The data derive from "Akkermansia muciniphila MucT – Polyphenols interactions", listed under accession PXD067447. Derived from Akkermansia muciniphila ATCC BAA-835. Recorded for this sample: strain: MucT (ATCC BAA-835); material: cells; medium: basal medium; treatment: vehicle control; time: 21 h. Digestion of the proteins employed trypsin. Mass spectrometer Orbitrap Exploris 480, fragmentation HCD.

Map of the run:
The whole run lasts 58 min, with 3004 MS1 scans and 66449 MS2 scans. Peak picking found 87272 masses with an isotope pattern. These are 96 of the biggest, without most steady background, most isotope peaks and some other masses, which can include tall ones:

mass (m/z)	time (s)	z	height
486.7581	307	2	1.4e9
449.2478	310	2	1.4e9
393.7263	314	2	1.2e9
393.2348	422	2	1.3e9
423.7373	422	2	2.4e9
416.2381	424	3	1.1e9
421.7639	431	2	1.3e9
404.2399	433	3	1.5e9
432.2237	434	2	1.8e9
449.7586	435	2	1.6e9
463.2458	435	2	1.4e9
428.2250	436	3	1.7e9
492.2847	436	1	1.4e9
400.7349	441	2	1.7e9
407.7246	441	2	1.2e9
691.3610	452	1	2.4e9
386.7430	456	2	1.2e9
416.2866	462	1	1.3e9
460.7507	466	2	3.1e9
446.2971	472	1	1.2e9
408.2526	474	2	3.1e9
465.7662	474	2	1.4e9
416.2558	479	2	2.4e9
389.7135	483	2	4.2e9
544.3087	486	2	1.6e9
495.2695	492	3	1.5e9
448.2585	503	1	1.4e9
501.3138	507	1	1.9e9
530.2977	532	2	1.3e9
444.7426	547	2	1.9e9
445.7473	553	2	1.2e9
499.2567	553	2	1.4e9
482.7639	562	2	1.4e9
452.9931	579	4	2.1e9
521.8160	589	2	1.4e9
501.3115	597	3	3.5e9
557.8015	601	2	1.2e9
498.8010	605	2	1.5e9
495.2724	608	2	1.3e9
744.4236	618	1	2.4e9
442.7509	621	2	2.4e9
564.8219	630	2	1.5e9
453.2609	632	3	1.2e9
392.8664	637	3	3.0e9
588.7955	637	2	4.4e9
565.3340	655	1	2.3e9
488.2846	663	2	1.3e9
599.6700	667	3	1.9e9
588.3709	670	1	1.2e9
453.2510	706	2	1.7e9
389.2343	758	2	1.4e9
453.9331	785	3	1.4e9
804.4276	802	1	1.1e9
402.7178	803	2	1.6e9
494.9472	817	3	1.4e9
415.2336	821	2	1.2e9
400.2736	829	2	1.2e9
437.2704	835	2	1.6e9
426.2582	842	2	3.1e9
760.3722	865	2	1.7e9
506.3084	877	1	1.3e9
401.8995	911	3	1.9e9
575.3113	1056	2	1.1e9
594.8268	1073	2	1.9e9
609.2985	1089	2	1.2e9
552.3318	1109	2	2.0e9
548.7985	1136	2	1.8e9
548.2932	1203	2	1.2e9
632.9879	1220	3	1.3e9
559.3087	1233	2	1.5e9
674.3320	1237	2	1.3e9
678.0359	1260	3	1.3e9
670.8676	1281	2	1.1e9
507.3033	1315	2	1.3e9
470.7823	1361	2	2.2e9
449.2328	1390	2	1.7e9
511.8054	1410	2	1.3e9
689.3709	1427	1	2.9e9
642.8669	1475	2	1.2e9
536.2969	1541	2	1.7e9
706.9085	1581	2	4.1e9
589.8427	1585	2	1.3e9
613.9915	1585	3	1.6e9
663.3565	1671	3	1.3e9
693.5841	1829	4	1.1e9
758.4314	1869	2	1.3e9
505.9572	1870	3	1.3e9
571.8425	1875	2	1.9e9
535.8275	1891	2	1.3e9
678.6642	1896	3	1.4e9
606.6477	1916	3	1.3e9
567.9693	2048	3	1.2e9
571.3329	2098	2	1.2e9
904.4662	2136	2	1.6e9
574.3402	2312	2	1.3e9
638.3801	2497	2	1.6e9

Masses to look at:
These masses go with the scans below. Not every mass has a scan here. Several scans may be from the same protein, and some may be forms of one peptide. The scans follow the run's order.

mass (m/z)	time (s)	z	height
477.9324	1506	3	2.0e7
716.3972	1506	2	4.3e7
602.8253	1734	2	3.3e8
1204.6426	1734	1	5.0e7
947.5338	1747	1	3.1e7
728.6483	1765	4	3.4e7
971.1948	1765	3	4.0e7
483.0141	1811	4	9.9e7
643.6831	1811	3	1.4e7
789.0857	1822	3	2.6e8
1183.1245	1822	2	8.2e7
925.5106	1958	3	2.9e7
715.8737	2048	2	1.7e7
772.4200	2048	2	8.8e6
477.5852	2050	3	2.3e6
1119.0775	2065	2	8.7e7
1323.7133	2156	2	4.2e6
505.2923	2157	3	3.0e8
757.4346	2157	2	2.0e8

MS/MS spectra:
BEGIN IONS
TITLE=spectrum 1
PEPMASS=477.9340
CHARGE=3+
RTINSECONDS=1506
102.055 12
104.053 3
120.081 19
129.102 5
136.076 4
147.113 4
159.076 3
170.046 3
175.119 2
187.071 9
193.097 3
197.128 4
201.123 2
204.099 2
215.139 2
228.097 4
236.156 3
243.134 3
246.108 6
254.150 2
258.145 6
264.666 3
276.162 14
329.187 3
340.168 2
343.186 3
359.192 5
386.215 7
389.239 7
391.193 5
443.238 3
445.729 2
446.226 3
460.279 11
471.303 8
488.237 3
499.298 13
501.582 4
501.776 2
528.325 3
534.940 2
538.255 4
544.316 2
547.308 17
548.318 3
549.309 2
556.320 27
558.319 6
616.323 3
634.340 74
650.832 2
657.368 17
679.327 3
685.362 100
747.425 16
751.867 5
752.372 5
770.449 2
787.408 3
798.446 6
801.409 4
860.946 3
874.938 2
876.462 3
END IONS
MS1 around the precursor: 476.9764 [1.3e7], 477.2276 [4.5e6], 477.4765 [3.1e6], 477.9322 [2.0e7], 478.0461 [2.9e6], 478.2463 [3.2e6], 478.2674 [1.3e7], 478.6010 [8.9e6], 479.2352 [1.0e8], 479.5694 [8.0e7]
Peak assignments:
  147.113 y1 +K
  389.239 y3 +LE
  460.279 y4 +A
  547.308 y5 +S
  634.340 y6 +S
  747.425 y7 +I
  876.462 y8 +E
  386.215 b4
  499.298 b5 +L
  556.320 b6 +G
  685.362 b7 +E
  343.186 b7²⁺
  798.446 b8 +I
  443.238 b9²⁺ +S
  129.102 y1-H2O
  258.145 y2-H2O
  616.323 y6-H2O
  471.303 a5
  528.325 a6
  657.368 a7
  770.449 a8
  159.076 AS internal
  187.071 GE internal
  201.123 SL internal
  215.139 EI-CO internal
  228.097 SSA-H2O internal
  243.134 EI internal
  246.108 SSA internal
  359.192 ISSA internal
  102.055 imm. E
Top hit: ARASLGEISSALEK - secure
From: methylmalonyl-CoA mutase (Amuc_1983, B2UNS8)

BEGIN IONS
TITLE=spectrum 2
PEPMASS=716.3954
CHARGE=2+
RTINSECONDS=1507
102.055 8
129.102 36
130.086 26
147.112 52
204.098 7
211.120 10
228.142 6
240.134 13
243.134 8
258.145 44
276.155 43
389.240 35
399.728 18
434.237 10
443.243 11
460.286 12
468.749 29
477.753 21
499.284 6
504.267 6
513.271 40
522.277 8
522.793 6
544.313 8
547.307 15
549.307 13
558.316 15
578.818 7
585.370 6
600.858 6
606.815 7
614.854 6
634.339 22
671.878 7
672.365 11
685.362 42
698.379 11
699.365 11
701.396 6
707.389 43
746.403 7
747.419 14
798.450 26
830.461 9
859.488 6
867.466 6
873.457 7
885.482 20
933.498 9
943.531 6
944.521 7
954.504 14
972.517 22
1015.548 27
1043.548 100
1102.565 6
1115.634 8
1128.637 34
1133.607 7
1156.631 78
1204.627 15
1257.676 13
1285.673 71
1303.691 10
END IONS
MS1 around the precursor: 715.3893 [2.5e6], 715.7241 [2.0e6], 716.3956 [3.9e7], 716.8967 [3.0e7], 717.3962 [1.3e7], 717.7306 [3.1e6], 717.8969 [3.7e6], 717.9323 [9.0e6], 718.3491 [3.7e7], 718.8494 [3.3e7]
Same neutral mass as scan 1, at another charge and at about the same time. Recurring here: scan 1's b7, b8, b9²⁺, y1, y3, y5, y6 and y7.
Peak assignments:
  147.112 y1 +K
  276.155 y2 +E
  389.240 y3 +L
  547.307 y5 +SA
  634.339 y6 +S
  747.419 y7 +I
  933.498 y9 +GE
  1133.607 y11 +SL
  1204.627 y12 +A
  228.142 b2 +AR
  685.362 b7
  798.450 b8 +I
  399.728 b8²⁺
  885.482 b9 +S
  443.243 b9²⁺
  972.517 b10 +S
  1043.548 b11 +A
  522.277 b11²⁺
  1156.631 b12 +L
  578.818 b12²⁺
  1285.673 b13 +E
  129.102 y1-H2O
  130.086 y1-NH3
  258.145 y2-H2O
  671.878 y13-H2O²⁺
  672.365 y13-NH3²⁺
  211.120 b2-NH3
  867.466 b9-H2O
  434.237 b9-H2O²⁺
  954.504 b10-H2O
  477.753 b10-H2O²⁺
  513.271 b11-H2O²⁺
  944.521 a10
  1015.548 a11
  1128.637 a12
  1257.676 a13
  707.389 precursor-H2O²⁺
  243.134 EI internal
  102.055 imm. E
Top hit: ARASLGEISSALEK - secure
From: methylmalonyl-CoA mutase (Amuc_1983, B2UNS8)

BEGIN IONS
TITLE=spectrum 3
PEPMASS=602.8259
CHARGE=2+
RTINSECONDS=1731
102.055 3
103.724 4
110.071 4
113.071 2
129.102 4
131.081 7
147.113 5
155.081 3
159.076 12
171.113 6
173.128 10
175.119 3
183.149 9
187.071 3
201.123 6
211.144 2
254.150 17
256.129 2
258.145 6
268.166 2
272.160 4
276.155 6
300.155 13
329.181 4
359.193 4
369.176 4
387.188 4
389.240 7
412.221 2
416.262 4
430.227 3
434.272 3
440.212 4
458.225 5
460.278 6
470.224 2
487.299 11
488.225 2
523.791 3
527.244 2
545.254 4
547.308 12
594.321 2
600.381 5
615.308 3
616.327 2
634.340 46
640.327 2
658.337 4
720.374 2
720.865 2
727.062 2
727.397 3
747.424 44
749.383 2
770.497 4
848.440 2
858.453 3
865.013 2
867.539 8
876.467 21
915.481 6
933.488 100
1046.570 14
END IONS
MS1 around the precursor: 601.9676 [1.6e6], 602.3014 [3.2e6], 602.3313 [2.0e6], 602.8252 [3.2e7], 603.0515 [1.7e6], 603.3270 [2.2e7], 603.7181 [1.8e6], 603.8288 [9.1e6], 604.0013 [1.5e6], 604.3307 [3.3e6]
Relative to scan 2, this peptide measures about 227.14 Da lighter. Recurring here: that scan's y1, y2, y3, y5, y6, y7 and y9. Shifted by that mass: that scan's b7 to 458.225 (b5 here), b9 to 658.337 (b7 here).
Peak assignments:
  147.113 y1 +K
  276.155 y2 +E
  389.240 y3 +L
  460.278 y4 +A
  547.308 y5 +S
  634.340 y6 +S
  747.424 y7 +I
  876.467 y8 +E
  933.488 y9 +G
  1046.570 y10 +L
  523.791 y10²⁺
  159.076 b2 +AS
  272.160 b3 +L
  329.181 b4 +G
  458.225 b5 +E
  658.337 b7 +IS
  129.102 y1-H2O
  258.145 y2-H2O
  616.327 y6-H2O
  858.453 y8-H2O
  430.227 y8-NH3²⁺
  915.481 y9-H2O
  254.150 b3-H2O
  440.212 b5-H2O
  640.327 b7-H2O
  131.081 a2
  171.113 LG internal
  173.128 SL-CO internal
  187.071 GE internal
  201.123 SL internal
  300.155 LGE internal
  359.193 ISSA internal
  387.188 SLGE internal
  102.055 imm. E
Top hit: ASLGEISSALEK - secure
From: methylmalonyl-CoA mutase (Amuc_1983, B2UNS8)

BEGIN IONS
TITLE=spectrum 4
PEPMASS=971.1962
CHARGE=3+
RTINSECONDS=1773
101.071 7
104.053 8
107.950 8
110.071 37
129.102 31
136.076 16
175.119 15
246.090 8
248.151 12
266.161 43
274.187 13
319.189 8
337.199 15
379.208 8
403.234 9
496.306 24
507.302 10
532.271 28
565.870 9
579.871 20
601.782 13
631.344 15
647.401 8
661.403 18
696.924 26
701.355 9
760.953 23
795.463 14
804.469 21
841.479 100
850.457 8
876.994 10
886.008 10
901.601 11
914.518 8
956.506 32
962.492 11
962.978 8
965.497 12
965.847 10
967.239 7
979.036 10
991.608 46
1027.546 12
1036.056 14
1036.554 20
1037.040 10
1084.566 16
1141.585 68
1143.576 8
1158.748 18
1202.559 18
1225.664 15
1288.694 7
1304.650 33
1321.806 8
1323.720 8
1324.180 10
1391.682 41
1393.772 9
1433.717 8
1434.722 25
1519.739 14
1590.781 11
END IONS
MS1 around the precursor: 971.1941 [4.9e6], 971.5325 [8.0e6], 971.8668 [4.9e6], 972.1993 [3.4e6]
Peak assignments:
  175.119 y1 +R
  274.187 y2 +V
  403.234 y3 +E
  532.271 y4 +E
  631.344 y5 +V
  841.479 y7 +PL
  956.506 y8 +D
  1084.566 y9 +Q
  1141.585 y10 +G
  1304.650 y11 +Y
  1391.682 y12 +S
  1519.739 y13 +Q
  1590.781 y14 +A
  1323.720 y24²⁺
  266.161 b2 +HK
  337.199 b3 +A
  901.601 b8
  1158.748 b11 +TGV
  579.871 b11²⁺
  1321.806 b12 +Y
  661.403 b12²⁺
  696.924 b13²⁺ +A
  760.953 b14²⁺ +Q
  804.469 b15²⁺ +S
  886.008 b16²⁺ +Y
  914.518 b17²⁺ +G
  1036.056 b19²⁺ +QD
  248.151 b2-H2O
  319.189 b3-H2O
  795.463 b15-H2O²⁺
  876.994 b16-H2O²⁺
  1027.546 b19-NH3²⁺
  101.071 imm. Q
  110.071 imm. H
  136.076 imm. Y
  1036.554 b19²⁺ isotope
Top hit: HKAPIKLITGVYAQSYGQDPLVEEVR - secure
From: methylmalonyl-CoA mutase (Amuc_1983, B2UNS8)

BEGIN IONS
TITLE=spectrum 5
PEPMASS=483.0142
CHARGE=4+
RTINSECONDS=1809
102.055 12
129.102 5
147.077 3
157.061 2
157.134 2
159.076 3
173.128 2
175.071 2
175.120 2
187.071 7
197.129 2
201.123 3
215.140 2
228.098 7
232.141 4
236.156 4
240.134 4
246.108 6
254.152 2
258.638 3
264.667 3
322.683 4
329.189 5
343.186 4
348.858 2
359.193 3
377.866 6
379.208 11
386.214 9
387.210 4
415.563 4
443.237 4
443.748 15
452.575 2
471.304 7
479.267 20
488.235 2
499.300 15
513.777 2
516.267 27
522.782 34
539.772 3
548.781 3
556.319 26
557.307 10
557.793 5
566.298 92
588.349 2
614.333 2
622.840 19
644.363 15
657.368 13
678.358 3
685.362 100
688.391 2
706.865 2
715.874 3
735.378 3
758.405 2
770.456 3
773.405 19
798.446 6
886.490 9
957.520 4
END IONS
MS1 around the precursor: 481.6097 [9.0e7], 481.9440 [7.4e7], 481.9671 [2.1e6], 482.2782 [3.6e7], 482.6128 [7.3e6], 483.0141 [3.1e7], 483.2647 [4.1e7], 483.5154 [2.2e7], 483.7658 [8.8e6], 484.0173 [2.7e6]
Relative to scan 1, the neutral mass is about 497.25 Da heavier. The peaks in common include that scan's b4, b5, b6, b7, b7²⁺ and b8. Shifted by that mass: scan 1's y1 to 644.363 (y5 here), y3 to 886.490 (y7 here), y4 to 957.520 (y8 here).
Peak assignments:
  175.120 y1 +R
  232.141 y2 +G
  379.208 y3 +F
  516.267 y4 +H
  258.638 y4²⁺
  644.363 y5 +K
  322.683 y5²⁺
  773.405 y6 +E
  387.210 y6²⁺
  886.490 y7 +L
  443.748 y7²⁺
  957.520 y8 +A
  479.267 y8²⁺
  522.782 y9²⁺ +S
  348.858 y9³⁺
  566.298 y10²⁺ +S
  377.866 y10³⁺
  622.840 y11²⁺ +I
  415.563 y11³⁺
  715.874 y13²⁺ +GE
  386.214 b4
  499.300 b5 +L
  556.319 b6 +G
  685.362 b7 +E
  343.186 b7²⁺
  798.446 b8 +I
  513.777 y9-H2O²⁺
  614.333 y11-NH3²⁺
  678.358 y12-H2O²⁺
  706.865 y13-H2O²⁺
  471.304 a5
  657.368 a7
  770.456 a8
  147.077 SS-CO internal
  157.061 SS-H2O internal
  159.076 AS internal
  173.128 SL-CO internal
  175.071 SS internal
  187.071 GE internal
  201.123 SL internal
  228.098 SSA-H2O internal
  246.108 SSA internal
  359.193 ISSA internal
  102.055 imm. E
Top hit: ARASLGEISSALEKHFGR - secure
From: methylmalonyl-CoA mutase (Amuc_1983, B2UNS8)

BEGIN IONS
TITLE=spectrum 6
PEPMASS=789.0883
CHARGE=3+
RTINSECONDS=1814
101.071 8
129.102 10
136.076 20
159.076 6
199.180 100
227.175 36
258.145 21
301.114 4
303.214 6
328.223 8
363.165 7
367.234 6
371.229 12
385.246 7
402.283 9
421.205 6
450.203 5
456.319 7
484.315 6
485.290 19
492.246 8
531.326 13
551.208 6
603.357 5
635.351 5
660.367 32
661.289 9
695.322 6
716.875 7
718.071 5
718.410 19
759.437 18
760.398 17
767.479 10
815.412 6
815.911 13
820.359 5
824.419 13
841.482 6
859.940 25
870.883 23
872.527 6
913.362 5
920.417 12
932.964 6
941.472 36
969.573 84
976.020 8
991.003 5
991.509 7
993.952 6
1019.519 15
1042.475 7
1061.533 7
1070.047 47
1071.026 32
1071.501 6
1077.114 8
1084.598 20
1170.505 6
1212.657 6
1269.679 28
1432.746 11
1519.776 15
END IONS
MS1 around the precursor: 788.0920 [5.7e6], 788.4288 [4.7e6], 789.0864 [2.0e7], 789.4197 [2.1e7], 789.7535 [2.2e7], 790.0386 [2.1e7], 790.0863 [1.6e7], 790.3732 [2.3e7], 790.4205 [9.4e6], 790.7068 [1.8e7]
Peak assignments:
  303.214 y2 +RK
  402.283 y3 +V
  531.326 y4 +E
  660.367 y5 +E
  759.437 y6 +V
  872.527 y7 +L
  969.573 y8 +P
  485.290 y8²⁺
  1084.598 y9 +D
  1212.657 y10 +Q
  1269.679 y11 +G
  635.351 y11²⁺
  1432.746 y12 +Y
  716.875 y12²⁺
  1519.776 y13 +S
  760.398 y13²⁺
  824.419 y14²⁺ +Q
  859.940 y15²⁺ +A
  941.472 y16²⁺ +Y
  991.003 y17²⁺ +V
  1019.519 y18²⁺ +G
  1070.047 y19²⁺ +T
  227.175 b2 +LI
  328.223 b3 +T
  385.246 b4 +G
  484.315 b5 +V
  718.410 b7 +YA
  129.102 y1-H2O
  815.412 y14-H2O²⁺
  815.911 y14-NH3²⁺
  932.964 y16-NH3²⁺
  1061.533 y19-NH3²⁺
  367.234 b4-H2O
  199.180 a2
  456.319 a5
  159.076 TG internal
  258.145 TGV internal
  301.114 GQD internal
  363.165 YAQ internal
  371.229 ITGV internal
  421.205 TGVY internal
  101.071 imm. Q
  136.076 imm. Y
  991.509 y17²⁺ isotope
Top hit: LITGVYAQSYGQDPLVEEVRK - secure
From: methylmalonyl-CoA mutase (Amuc_1983, B2UNS8)

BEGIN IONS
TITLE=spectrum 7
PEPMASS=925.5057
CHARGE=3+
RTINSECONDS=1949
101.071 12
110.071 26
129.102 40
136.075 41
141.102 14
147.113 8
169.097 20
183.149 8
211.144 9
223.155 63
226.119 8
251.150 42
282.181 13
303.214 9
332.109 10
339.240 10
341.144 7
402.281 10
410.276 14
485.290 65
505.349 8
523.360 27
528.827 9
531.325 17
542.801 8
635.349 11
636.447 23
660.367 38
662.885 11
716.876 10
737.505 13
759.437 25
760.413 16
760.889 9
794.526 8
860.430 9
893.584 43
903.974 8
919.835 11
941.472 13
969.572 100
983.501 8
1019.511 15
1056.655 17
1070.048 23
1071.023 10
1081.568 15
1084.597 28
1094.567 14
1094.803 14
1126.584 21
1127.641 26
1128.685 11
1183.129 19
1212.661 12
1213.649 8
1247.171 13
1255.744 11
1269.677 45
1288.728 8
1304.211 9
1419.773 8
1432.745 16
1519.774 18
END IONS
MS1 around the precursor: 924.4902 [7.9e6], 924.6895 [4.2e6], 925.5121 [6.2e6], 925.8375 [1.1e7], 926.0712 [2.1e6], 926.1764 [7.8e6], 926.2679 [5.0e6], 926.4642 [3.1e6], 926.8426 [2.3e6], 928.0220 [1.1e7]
Against scan 6, this peptide measures about 409.25 Da heavier. Recurring here: scan 6's y11, y11²⁺, y12, y12²⁺, y13, y16²⁺, y18²⁺ and y19²⁺. Shifted by that mass: that scan's b5 to 893.584 (b9 here).
Peak assignments:
  147.113 y1 +K
  303.214 y2 +R
  402.281 y3 +V
  531.325 y4 +E
  660.367 y5 +E
  759.437 y6 +V
  969.572 y8 +PL
  485.290 y8²⁺
  1084.597 y9 +D
  542.801 y9²⁺
  1212.661 y10 +Q
  1269.677 y11 +G
  635.349 y11²⁺
  1432.745 y12 +Y
  716.876 y12²⁺
  1519.774 y13 +S
  941.472 y16²⁺ +YAQ
  1019.511 y18²⁺ +GV
  1070.048 y19²⁺ +T
  1126.584 y20²⁺ +I
  1183.129 y21²⁺ +L
  1247.171 y22²⁺ +K
  169.097 b2 +AP
  282.181 b3 +I
  410.276 b4 +K
  523.360 b5 +L
  636.447 b6 +I
  893.584 b9 +TGV
  1056.655 b10 +Y
  528.827 b10²⁺
  1255.744 b12 +AQ
  129.102 y1-H2O
  505.349 b5-H2O
  662.885 b13-H2O²⁺
  141.102 a2
  919.835 precursor-NH3³⁺
  183.149 PI-CO internal
  211.144 PI internal
  339.240 PIK internal
  341.144 QDP internal
  101.071 imm. Q
  136.075 imm. Y
Top hit: APIKLITGVYAQSYGQDPLVEEVRK - secure
From: methylmalonyl-CoA mutase (Amuc_1983, B2UNS8)

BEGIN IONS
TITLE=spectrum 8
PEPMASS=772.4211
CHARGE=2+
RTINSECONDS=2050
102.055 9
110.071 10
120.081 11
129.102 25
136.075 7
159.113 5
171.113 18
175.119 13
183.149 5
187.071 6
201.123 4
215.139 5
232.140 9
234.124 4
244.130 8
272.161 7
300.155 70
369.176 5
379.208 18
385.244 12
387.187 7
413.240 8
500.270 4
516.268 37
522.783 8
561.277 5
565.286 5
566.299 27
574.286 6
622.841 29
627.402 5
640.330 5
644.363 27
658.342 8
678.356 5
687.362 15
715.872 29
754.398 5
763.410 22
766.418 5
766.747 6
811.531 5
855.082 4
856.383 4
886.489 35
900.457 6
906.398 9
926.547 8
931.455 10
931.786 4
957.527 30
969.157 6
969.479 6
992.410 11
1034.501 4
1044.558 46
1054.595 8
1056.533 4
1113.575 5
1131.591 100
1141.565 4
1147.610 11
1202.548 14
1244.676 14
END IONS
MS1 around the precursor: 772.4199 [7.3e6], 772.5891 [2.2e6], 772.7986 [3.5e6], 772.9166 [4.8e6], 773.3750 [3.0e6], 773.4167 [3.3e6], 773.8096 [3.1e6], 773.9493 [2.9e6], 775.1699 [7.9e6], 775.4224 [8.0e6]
Relative to scan 5, this peptide measures about 385.20 Da lighter. The peaks in common include that scan's y4, y5, y7, y8, y9²⁺, y10²⁺, y11²⁺ and y13²⁺. Moved by the same mass: scan 5's b7 to 300.155 (b3 here), b8 to 413.240 (b4 here).
Peak assignments:
  175.119 y1 +R
  232.140 y2 +G
  379.208 y3 +F
  516.268 y4 +H
  644.363 y5 +K
  886.489 y7 +LE
  957.527 y8 +A
  1044.558 y9 +S
  522.783 y9²⁺
  1131.591 y10 +S
  566.299 y10²⁺
  1244.676 y11 +I
  622.841 y11²⁺
  687.362 y12²⁺ +E
  715.872 y13²⁺ +G
  171.113 b2 +LG
  300.155 b3 +E
  413.240 b4 +I
  500.270 b5 +S
  658.342 b7 +SA
  1113.575 y10-H2O
  678.356 y12-H2O²⁺
  640.330 b7-H2O
  1147.610 b11-H2O
  272.161 a3
  385.244 a4
  763.410 precursor-H2O²⁺
  187.071 GE internal
  201.123 IS internal
  387.187 GEIS internal
  102.055 imm. E
  110.071 imm. H
  120.081 imm. F
Top hit: LGEISSALEKHFGR - probable
From: methylmalonyl-CoA mutase (Amuc_1983, B2UNS8)

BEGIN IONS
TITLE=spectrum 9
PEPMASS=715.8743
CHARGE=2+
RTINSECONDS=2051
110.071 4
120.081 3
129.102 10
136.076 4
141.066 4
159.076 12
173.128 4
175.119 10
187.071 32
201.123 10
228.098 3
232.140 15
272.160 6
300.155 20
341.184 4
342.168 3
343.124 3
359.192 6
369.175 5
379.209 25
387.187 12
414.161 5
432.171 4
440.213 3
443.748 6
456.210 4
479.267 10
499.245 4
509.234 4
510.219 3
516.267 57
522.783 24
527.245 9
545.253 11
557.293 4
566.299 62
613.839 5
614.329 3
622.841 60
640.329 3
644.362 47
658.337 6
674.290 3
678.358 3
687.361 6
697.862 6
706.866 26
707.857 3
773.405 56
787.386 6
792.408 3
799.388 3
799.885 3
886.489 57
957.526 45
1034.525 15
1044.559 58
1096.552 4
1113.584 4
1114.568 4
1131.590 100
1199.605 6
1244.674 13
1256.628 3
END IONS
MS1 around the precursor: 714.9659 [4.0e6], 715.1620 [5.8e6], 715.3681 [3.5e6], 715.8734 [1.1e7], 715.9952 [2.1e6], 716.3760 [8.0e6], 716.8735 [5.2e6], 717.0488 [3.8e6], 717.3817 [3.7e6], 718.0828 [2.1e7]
Against scan 8, the neutral mass is about 113.09 Da lighter. The two peak together, so the shorter may have broken off the longer in the ion source. Shared peaks include scan 8's y8, y9, y9²⁺, y10, y10²⁺, y11, y11²⁺ and y12²⁺. Shifted by that mass: that scan's b4 to 300.155 (b3 here), b7 to 545.253 (b6 here).
Peak assignments:
  175.119 y1 +R
  232.140 y2 +G
  379.209 y3 +F
  516.267 y4 +H
  644.362 y5 +K
  773.405 y6 +E
  886.489 y7 +L
  443.748 y7²⁺
  957.526 y8 +A
  479.267 y8²⁺
  1044.559 y9 +S
  522.783 y9²⁺
  1131.590 y10 +S
  566.299 y10²⁺
  1244.674 y11 +I
  622.841 y11²⁺
  687.361 y12²⁺ +E
  187.071 b2 +GE
  300.155 b3 +I
  387.187 b4 +S
  545.253 b6 +SA
  658.337 b7 +L
  787.386 b8 +E
  1199.605 b11 +KHF
  1256.628 b12 +G
  499.245 y4-NH3
  1113.584 y10-H2O
  1114.568 y10-NH3
  557.293 y10-H2O²⁺
  613.839 y11-H2O²⁺
  614.329 y11-NH3²⁺
  678.358 y12-H2O²⁺
  369.175 b4-H2O
  456.210 b5-H2O
  527.245 b6-H2O
  640.329 b7-H2O
  1034.525 b10-H2O
  159.076 a2
  272.160 a3
  359.192 a4
  706.866 precursor-H2O²⁺
  173.128 IS-CO internal
  201.123 IS internal
  110.071 imm. H
  120.081 imm. F
Top hit: GEISSALEKHFGR - secure
From: methylmalonyl-CoA mutase (Amuc_1983, B2UNS8)

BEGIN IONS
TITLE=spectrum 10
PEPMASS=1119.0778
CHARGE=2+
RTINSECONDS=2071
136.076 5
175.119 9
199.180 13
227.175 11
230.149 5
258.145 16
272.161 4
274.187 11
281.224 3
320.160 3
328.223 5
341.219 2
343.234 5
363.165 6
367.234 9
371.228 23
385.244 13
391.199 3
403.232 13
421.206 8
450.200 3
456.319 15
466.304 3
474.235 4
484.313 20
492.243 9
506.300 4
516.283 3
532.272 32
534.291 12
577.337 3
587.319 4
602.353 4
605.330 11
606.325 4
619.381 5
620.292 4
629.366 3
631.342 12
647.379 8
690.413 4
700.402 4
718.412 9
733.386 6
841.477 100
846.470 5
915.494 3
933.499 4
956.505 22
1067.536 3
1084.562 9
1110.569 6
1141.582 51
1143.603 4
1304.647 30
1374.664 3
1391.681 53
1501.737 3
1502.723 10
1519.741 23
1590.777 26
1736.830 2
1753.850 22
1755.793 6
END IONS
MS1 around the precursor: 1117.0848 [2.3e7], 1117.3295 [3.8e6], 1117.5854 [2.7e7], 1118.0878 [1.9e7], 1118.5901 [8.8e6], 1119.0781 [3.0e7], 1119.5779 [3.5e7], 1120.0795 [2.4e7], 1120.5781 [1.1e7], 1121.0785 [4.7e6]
Compared with scan 6, this peptide measures about 128.10 Da lighter. Recurring here: scan 6's b2, b3, b4, b5 and b7. Moved by the same mass: that scan's y3 to 274.187 (y2 here), y4 to 403.232 (y3 here), y5 to 532.272 (y4 here), y6 to 631.342 (y5 here), y8 to 841.477 (y7 here).
Peak assignments:
  175.119 y1 +R
  274.187 y2 +V
  403.232 y3 +E
  532.272 y4 +E
  631.342 y5 +V
  841.477 y7 +PL
  956.505 y8 +D
  1084.562 y9 +Q
  1141.582 y10 +G
  1304.647 y11 +Y
  1391.681 y12 +S
  1519.741 y13 +Q
  1590.777 y14 +A
  1753.850 y15 +Y
  227.175 b2 +LI
  328.223 b3 +T
  385.244 b4 +G
  484.313 b5 +V
  647.379 b6 +Y
  718.412 b7 +A
  846.470 b8 +Q
  933.499 b9 +S
  1067.536 y9-NH3
  1374.664 y12-NH3
  1501.737 y13-H2O
  1502.723 y13-NH3
  367.234 b4-H2O
  466.304 b5-H2O
  629.366 b6-H2O
  700.402 b7-H2O
  915.494 b9-H2O
  199.180 a2
  456.319 a5
  619.381 a6
  690.413 a7
  1110.569 precursor-NH3²⁺
  258.145 TGV internal
  272.161 ITG internal
  320.160 GVY internal
  363.165 YAQ internal
  371.228 ITGV internal
  391.199 GVYA internal
  421.206 TGVY internal
  450.200 YAQS internal
  136.076 imm. Y
Top hit: LITGVYAQSYGQDPLVEEVR - secure
From: methylmalonyl-CoA mutase (Amuc_1983, B2UNS8)

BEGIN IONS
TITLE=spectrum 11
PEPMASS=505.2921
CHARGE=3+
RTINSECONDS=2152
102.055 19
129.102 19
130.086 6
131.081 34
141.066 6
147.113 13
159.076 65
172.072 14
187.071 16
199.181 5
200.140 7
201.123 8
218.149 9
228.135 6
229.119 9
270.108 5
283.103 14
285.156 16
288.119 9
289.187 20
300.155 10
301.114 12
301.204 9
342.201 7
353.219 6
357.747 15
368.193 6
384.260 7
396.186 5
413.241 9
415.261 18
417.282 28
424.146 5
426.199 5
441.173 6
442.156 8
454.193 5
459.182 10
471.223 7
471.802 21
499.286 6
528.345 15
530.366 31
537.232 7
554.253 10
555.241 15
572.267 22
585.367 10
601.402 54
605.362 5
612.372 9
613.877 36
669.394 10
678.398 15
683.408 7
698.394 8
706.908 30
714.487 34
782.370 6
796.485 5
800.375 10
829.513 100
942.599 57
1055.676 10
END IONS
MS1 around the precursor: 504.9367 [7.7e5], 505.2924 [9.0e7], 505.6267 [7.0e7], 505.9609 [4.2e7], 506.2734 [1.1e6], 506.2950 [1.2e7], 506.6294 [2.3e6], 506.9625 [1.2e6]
Peak assignments:
  147.113 y1 +K
  218.149 y2 +A
  289.187 y3 +A
  417.282 y4 +K
  530.366 y5 +I
  601.402 y6 +A
  301.204 y6²⁺
  714.487 y7 +L
  357.747 y7²⁺
  829.513 y8 +D
  415.261 y8²⁺
  942.599 y9 +L
  471.802 y9²⁺
  1055.676 y10 +L
  528.345 y10²⁺
  585.367 y11²⁺ +N
  613.877 y12²⁺ +G
  678.398 y13²⁺ +E
  706.908 y14²⁺ +G
  159.076 b2 +TG
  288.119 b3 +E
  459.182 b5 +GN
  572.267 b6 +L
  800.375 b8 +LD
  129.102 y1-H2O
  130.086 y1-NH3
  200.140 y2-H2O
  201.123 y2-NH3
  605.362 y12-NH3²⁺
  669.394 y13-H2O²⁺
  698.394 y14-NH3²⁺
  141.066 b2-H2O
  270.108 b3-H2O
  441.173 b5-H2O
  442.156 b5-NH3
  554.253 b6-H2O
  555.241 b6-NH3
  782.370 b8-H2O
  131.081 a2
  499.286 precursor-H2O³⁺
  172.072 GN internal
  187.071 GE internal
  228.135 NL internal
  229.119 LD internal
  283.103 EGN-H2O internal
  285.156 GNL internal
  300.155 DLA internal
  301.114 EGN internal
  342.201 LLD internal
  384.260 AIKA internal
  413.241 LDLA internal
  102.055 imm. E
Top hit: TGEGNLLDLAIKAAK - secure
From: methylmalonyl-CoA mutase (Amuc_1983, B2UNS8)

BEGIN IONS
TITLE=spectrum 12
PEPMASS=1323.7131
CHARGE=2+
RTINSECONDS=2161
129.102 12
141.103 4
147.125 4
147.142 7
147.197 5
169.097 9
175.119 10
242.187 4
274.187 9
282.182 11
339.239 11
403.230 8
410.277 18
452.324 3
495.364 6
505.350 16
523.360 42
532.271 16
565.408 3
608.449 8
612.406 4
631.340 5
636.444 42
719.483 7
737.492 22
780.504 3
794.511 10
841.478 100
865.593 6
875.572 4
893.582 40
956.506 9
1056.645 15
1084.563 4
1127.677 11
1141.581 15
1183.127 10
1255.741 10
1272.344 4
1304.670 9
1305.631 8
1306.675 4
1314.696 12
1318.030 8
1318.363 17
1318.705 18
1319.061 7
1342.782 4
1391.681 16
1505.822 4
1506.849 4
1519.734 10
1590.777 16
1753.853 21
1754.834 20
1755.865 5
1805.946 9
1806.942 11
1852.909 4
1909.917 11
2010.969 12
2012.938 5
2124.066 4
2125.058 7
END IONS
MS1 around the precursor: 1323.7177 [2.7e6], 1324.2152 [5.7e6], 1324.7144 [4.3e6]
Relative to scan 7, the neutral mass is about 128.08 Da lighter. Shared peaks include scan 7's b2, b3, b4, b5, b6, b9, b10 and b12. Moved by the same mass: that scan's y5 to 532.271 (y4 here), y6 to 631.340 (y5 here), y8 to 841.478 (y7 here), y9 to 956.506 (y8 here), y10 to 1084.563 (y9 here).
Peak assignments:
  175.119 y1 +R
  274.187 y2 +V
  403.230 y3 +E
  532.271 y4 +E
  631.340 y5 +V
  841.478 y7 +PL
  956.506 y8 +D
  1084.563 y9 +Q
  1141.581 y10 +G
  1391.681 y12 +SY
  1519.734 y13 +Q
  1590.777 y14 +A
  1753.853 y15 +Y
  1852.909 y16 +V
  1909.917 y17 +G
  2010.969 y18 +T
  2124.066 y19 +I
  1183.127 y21²⁺ +KL
  169.097 b2 +AP
  282.182 b3 +I
  410.277 b4 +K
  523.360 b5 +L
  636.444 b6 +I
  737.492 b7 +T
  794.511 b8 +G
  893.582 b9 +V
  1056.645 b10 +Y
  1127.677 b11 +A
  1255.741 b12 +Q
  1342.782 b13 +S
  1505.822 b14 +Y
  1805.946 b17 +GQD
  505.350 b5-H2O
  719.483 b7-H2O
  875.572 b9-H2O
  141.103 a2
  495.364 a5
  608.449 a6
  865.593 a9
  1314.696 precursor-H2O²⁺
  242.187 IK internal
  339.239 PIK internal
  452.324 PIKL internal
  565.408 PIKLI internal
  1806.942 b17 isotope
  2125.058 y19 isotope
Top hit: APIKLITGVYAQSYGQDPLVEEVR - secure
From: methylmalonyl-CoA mutase (Amuc_1983, B2UNS8)

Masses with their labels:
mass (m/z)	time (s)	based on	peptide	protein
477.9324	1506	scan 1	ARASLGEISSALEK	methylmalonyl-CoA mutase (B2UNS8)
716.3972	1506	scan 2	ARASLGEISSALEK	methylmalonyl-CoA mutase (B2UNS8)
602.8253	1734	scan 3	ASLGEISSALEK	methylmalonyl-CoA mutase (B2UNS8)
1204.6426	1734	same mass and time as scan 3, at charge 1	ASLGEISSALEK	methylmalonyl-CoA mutase (B2UNS8)
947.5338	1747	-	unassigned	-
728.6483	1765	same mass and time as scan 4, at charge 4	HKAPIKLITGVYAQSYGQDPLVEEVR	methylmalonyl-CoA mutase (B2UNS8)
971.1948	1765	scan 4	HKAPIKLITGVYAQSYGQDPLVEEVR	methylmalonyl-CoA mutase (B2UNS8)
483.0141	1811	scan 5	ARASLGEISSALEKHFGR	methylmalonyl-CoA mutase (B2UNS8)
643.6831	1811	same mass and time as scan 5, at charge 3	ARASLGEISSALEKHFGR	methylmalonyl-CoA mutase (B2UNS8)
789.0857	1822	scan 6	LITGVYAQSYGQDPLVEEVRK	methylmalonyl-CoA mutase (B2UNS8)
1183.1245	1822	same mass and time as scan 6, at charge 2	LITGVYAQSYGQDPLVEEVRK	methylmalonyl-CoA mutase (B2UNS8)
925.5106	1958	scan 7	APIKLITGVYAQSYGQDPLVEEVRK	methylmalonyl-CoA mutase (B2UNS8)
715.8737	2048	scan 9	GEISSALEKHFGR	methylmalonyl-CoA mutase (B2UNS8)
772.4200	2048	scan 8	LGEISSALEKHFGR	methylmalonyl-CoA mutase (B2UNS8)
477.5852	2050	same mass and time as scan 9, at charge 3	GEISSALEKHFGR	methylmalonyl-CoA mutase (B2UNS8)
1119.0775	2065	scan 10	LITGVYAQSYGQDPLVEEVR	methylmalonyl-CoA mutase (B2UNS8)
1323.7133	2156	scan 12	APIKLITGVYAQSYGQDPLVEEVR	methylmalonyl-CoA mutase (B2UNS8)
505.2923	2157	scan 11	TGEGNLLDLAIKAAK	methylmalonyl-CoA mutase (B2UNS8)
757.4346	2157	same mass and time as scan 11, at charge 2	TGEGNLLDLAIKAAK	methylmalonyl-CoA mutase (B2UNS8)

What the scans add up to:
- Scans 1, 2, 3, 4, 5, 6, 7, 8, 9, 10, 11 and 12: 11 peptides of methylmalonyl-CoA mutase (Amuc_1983, B2UNS8). These scans cover residues 512-571 of its 714 residues.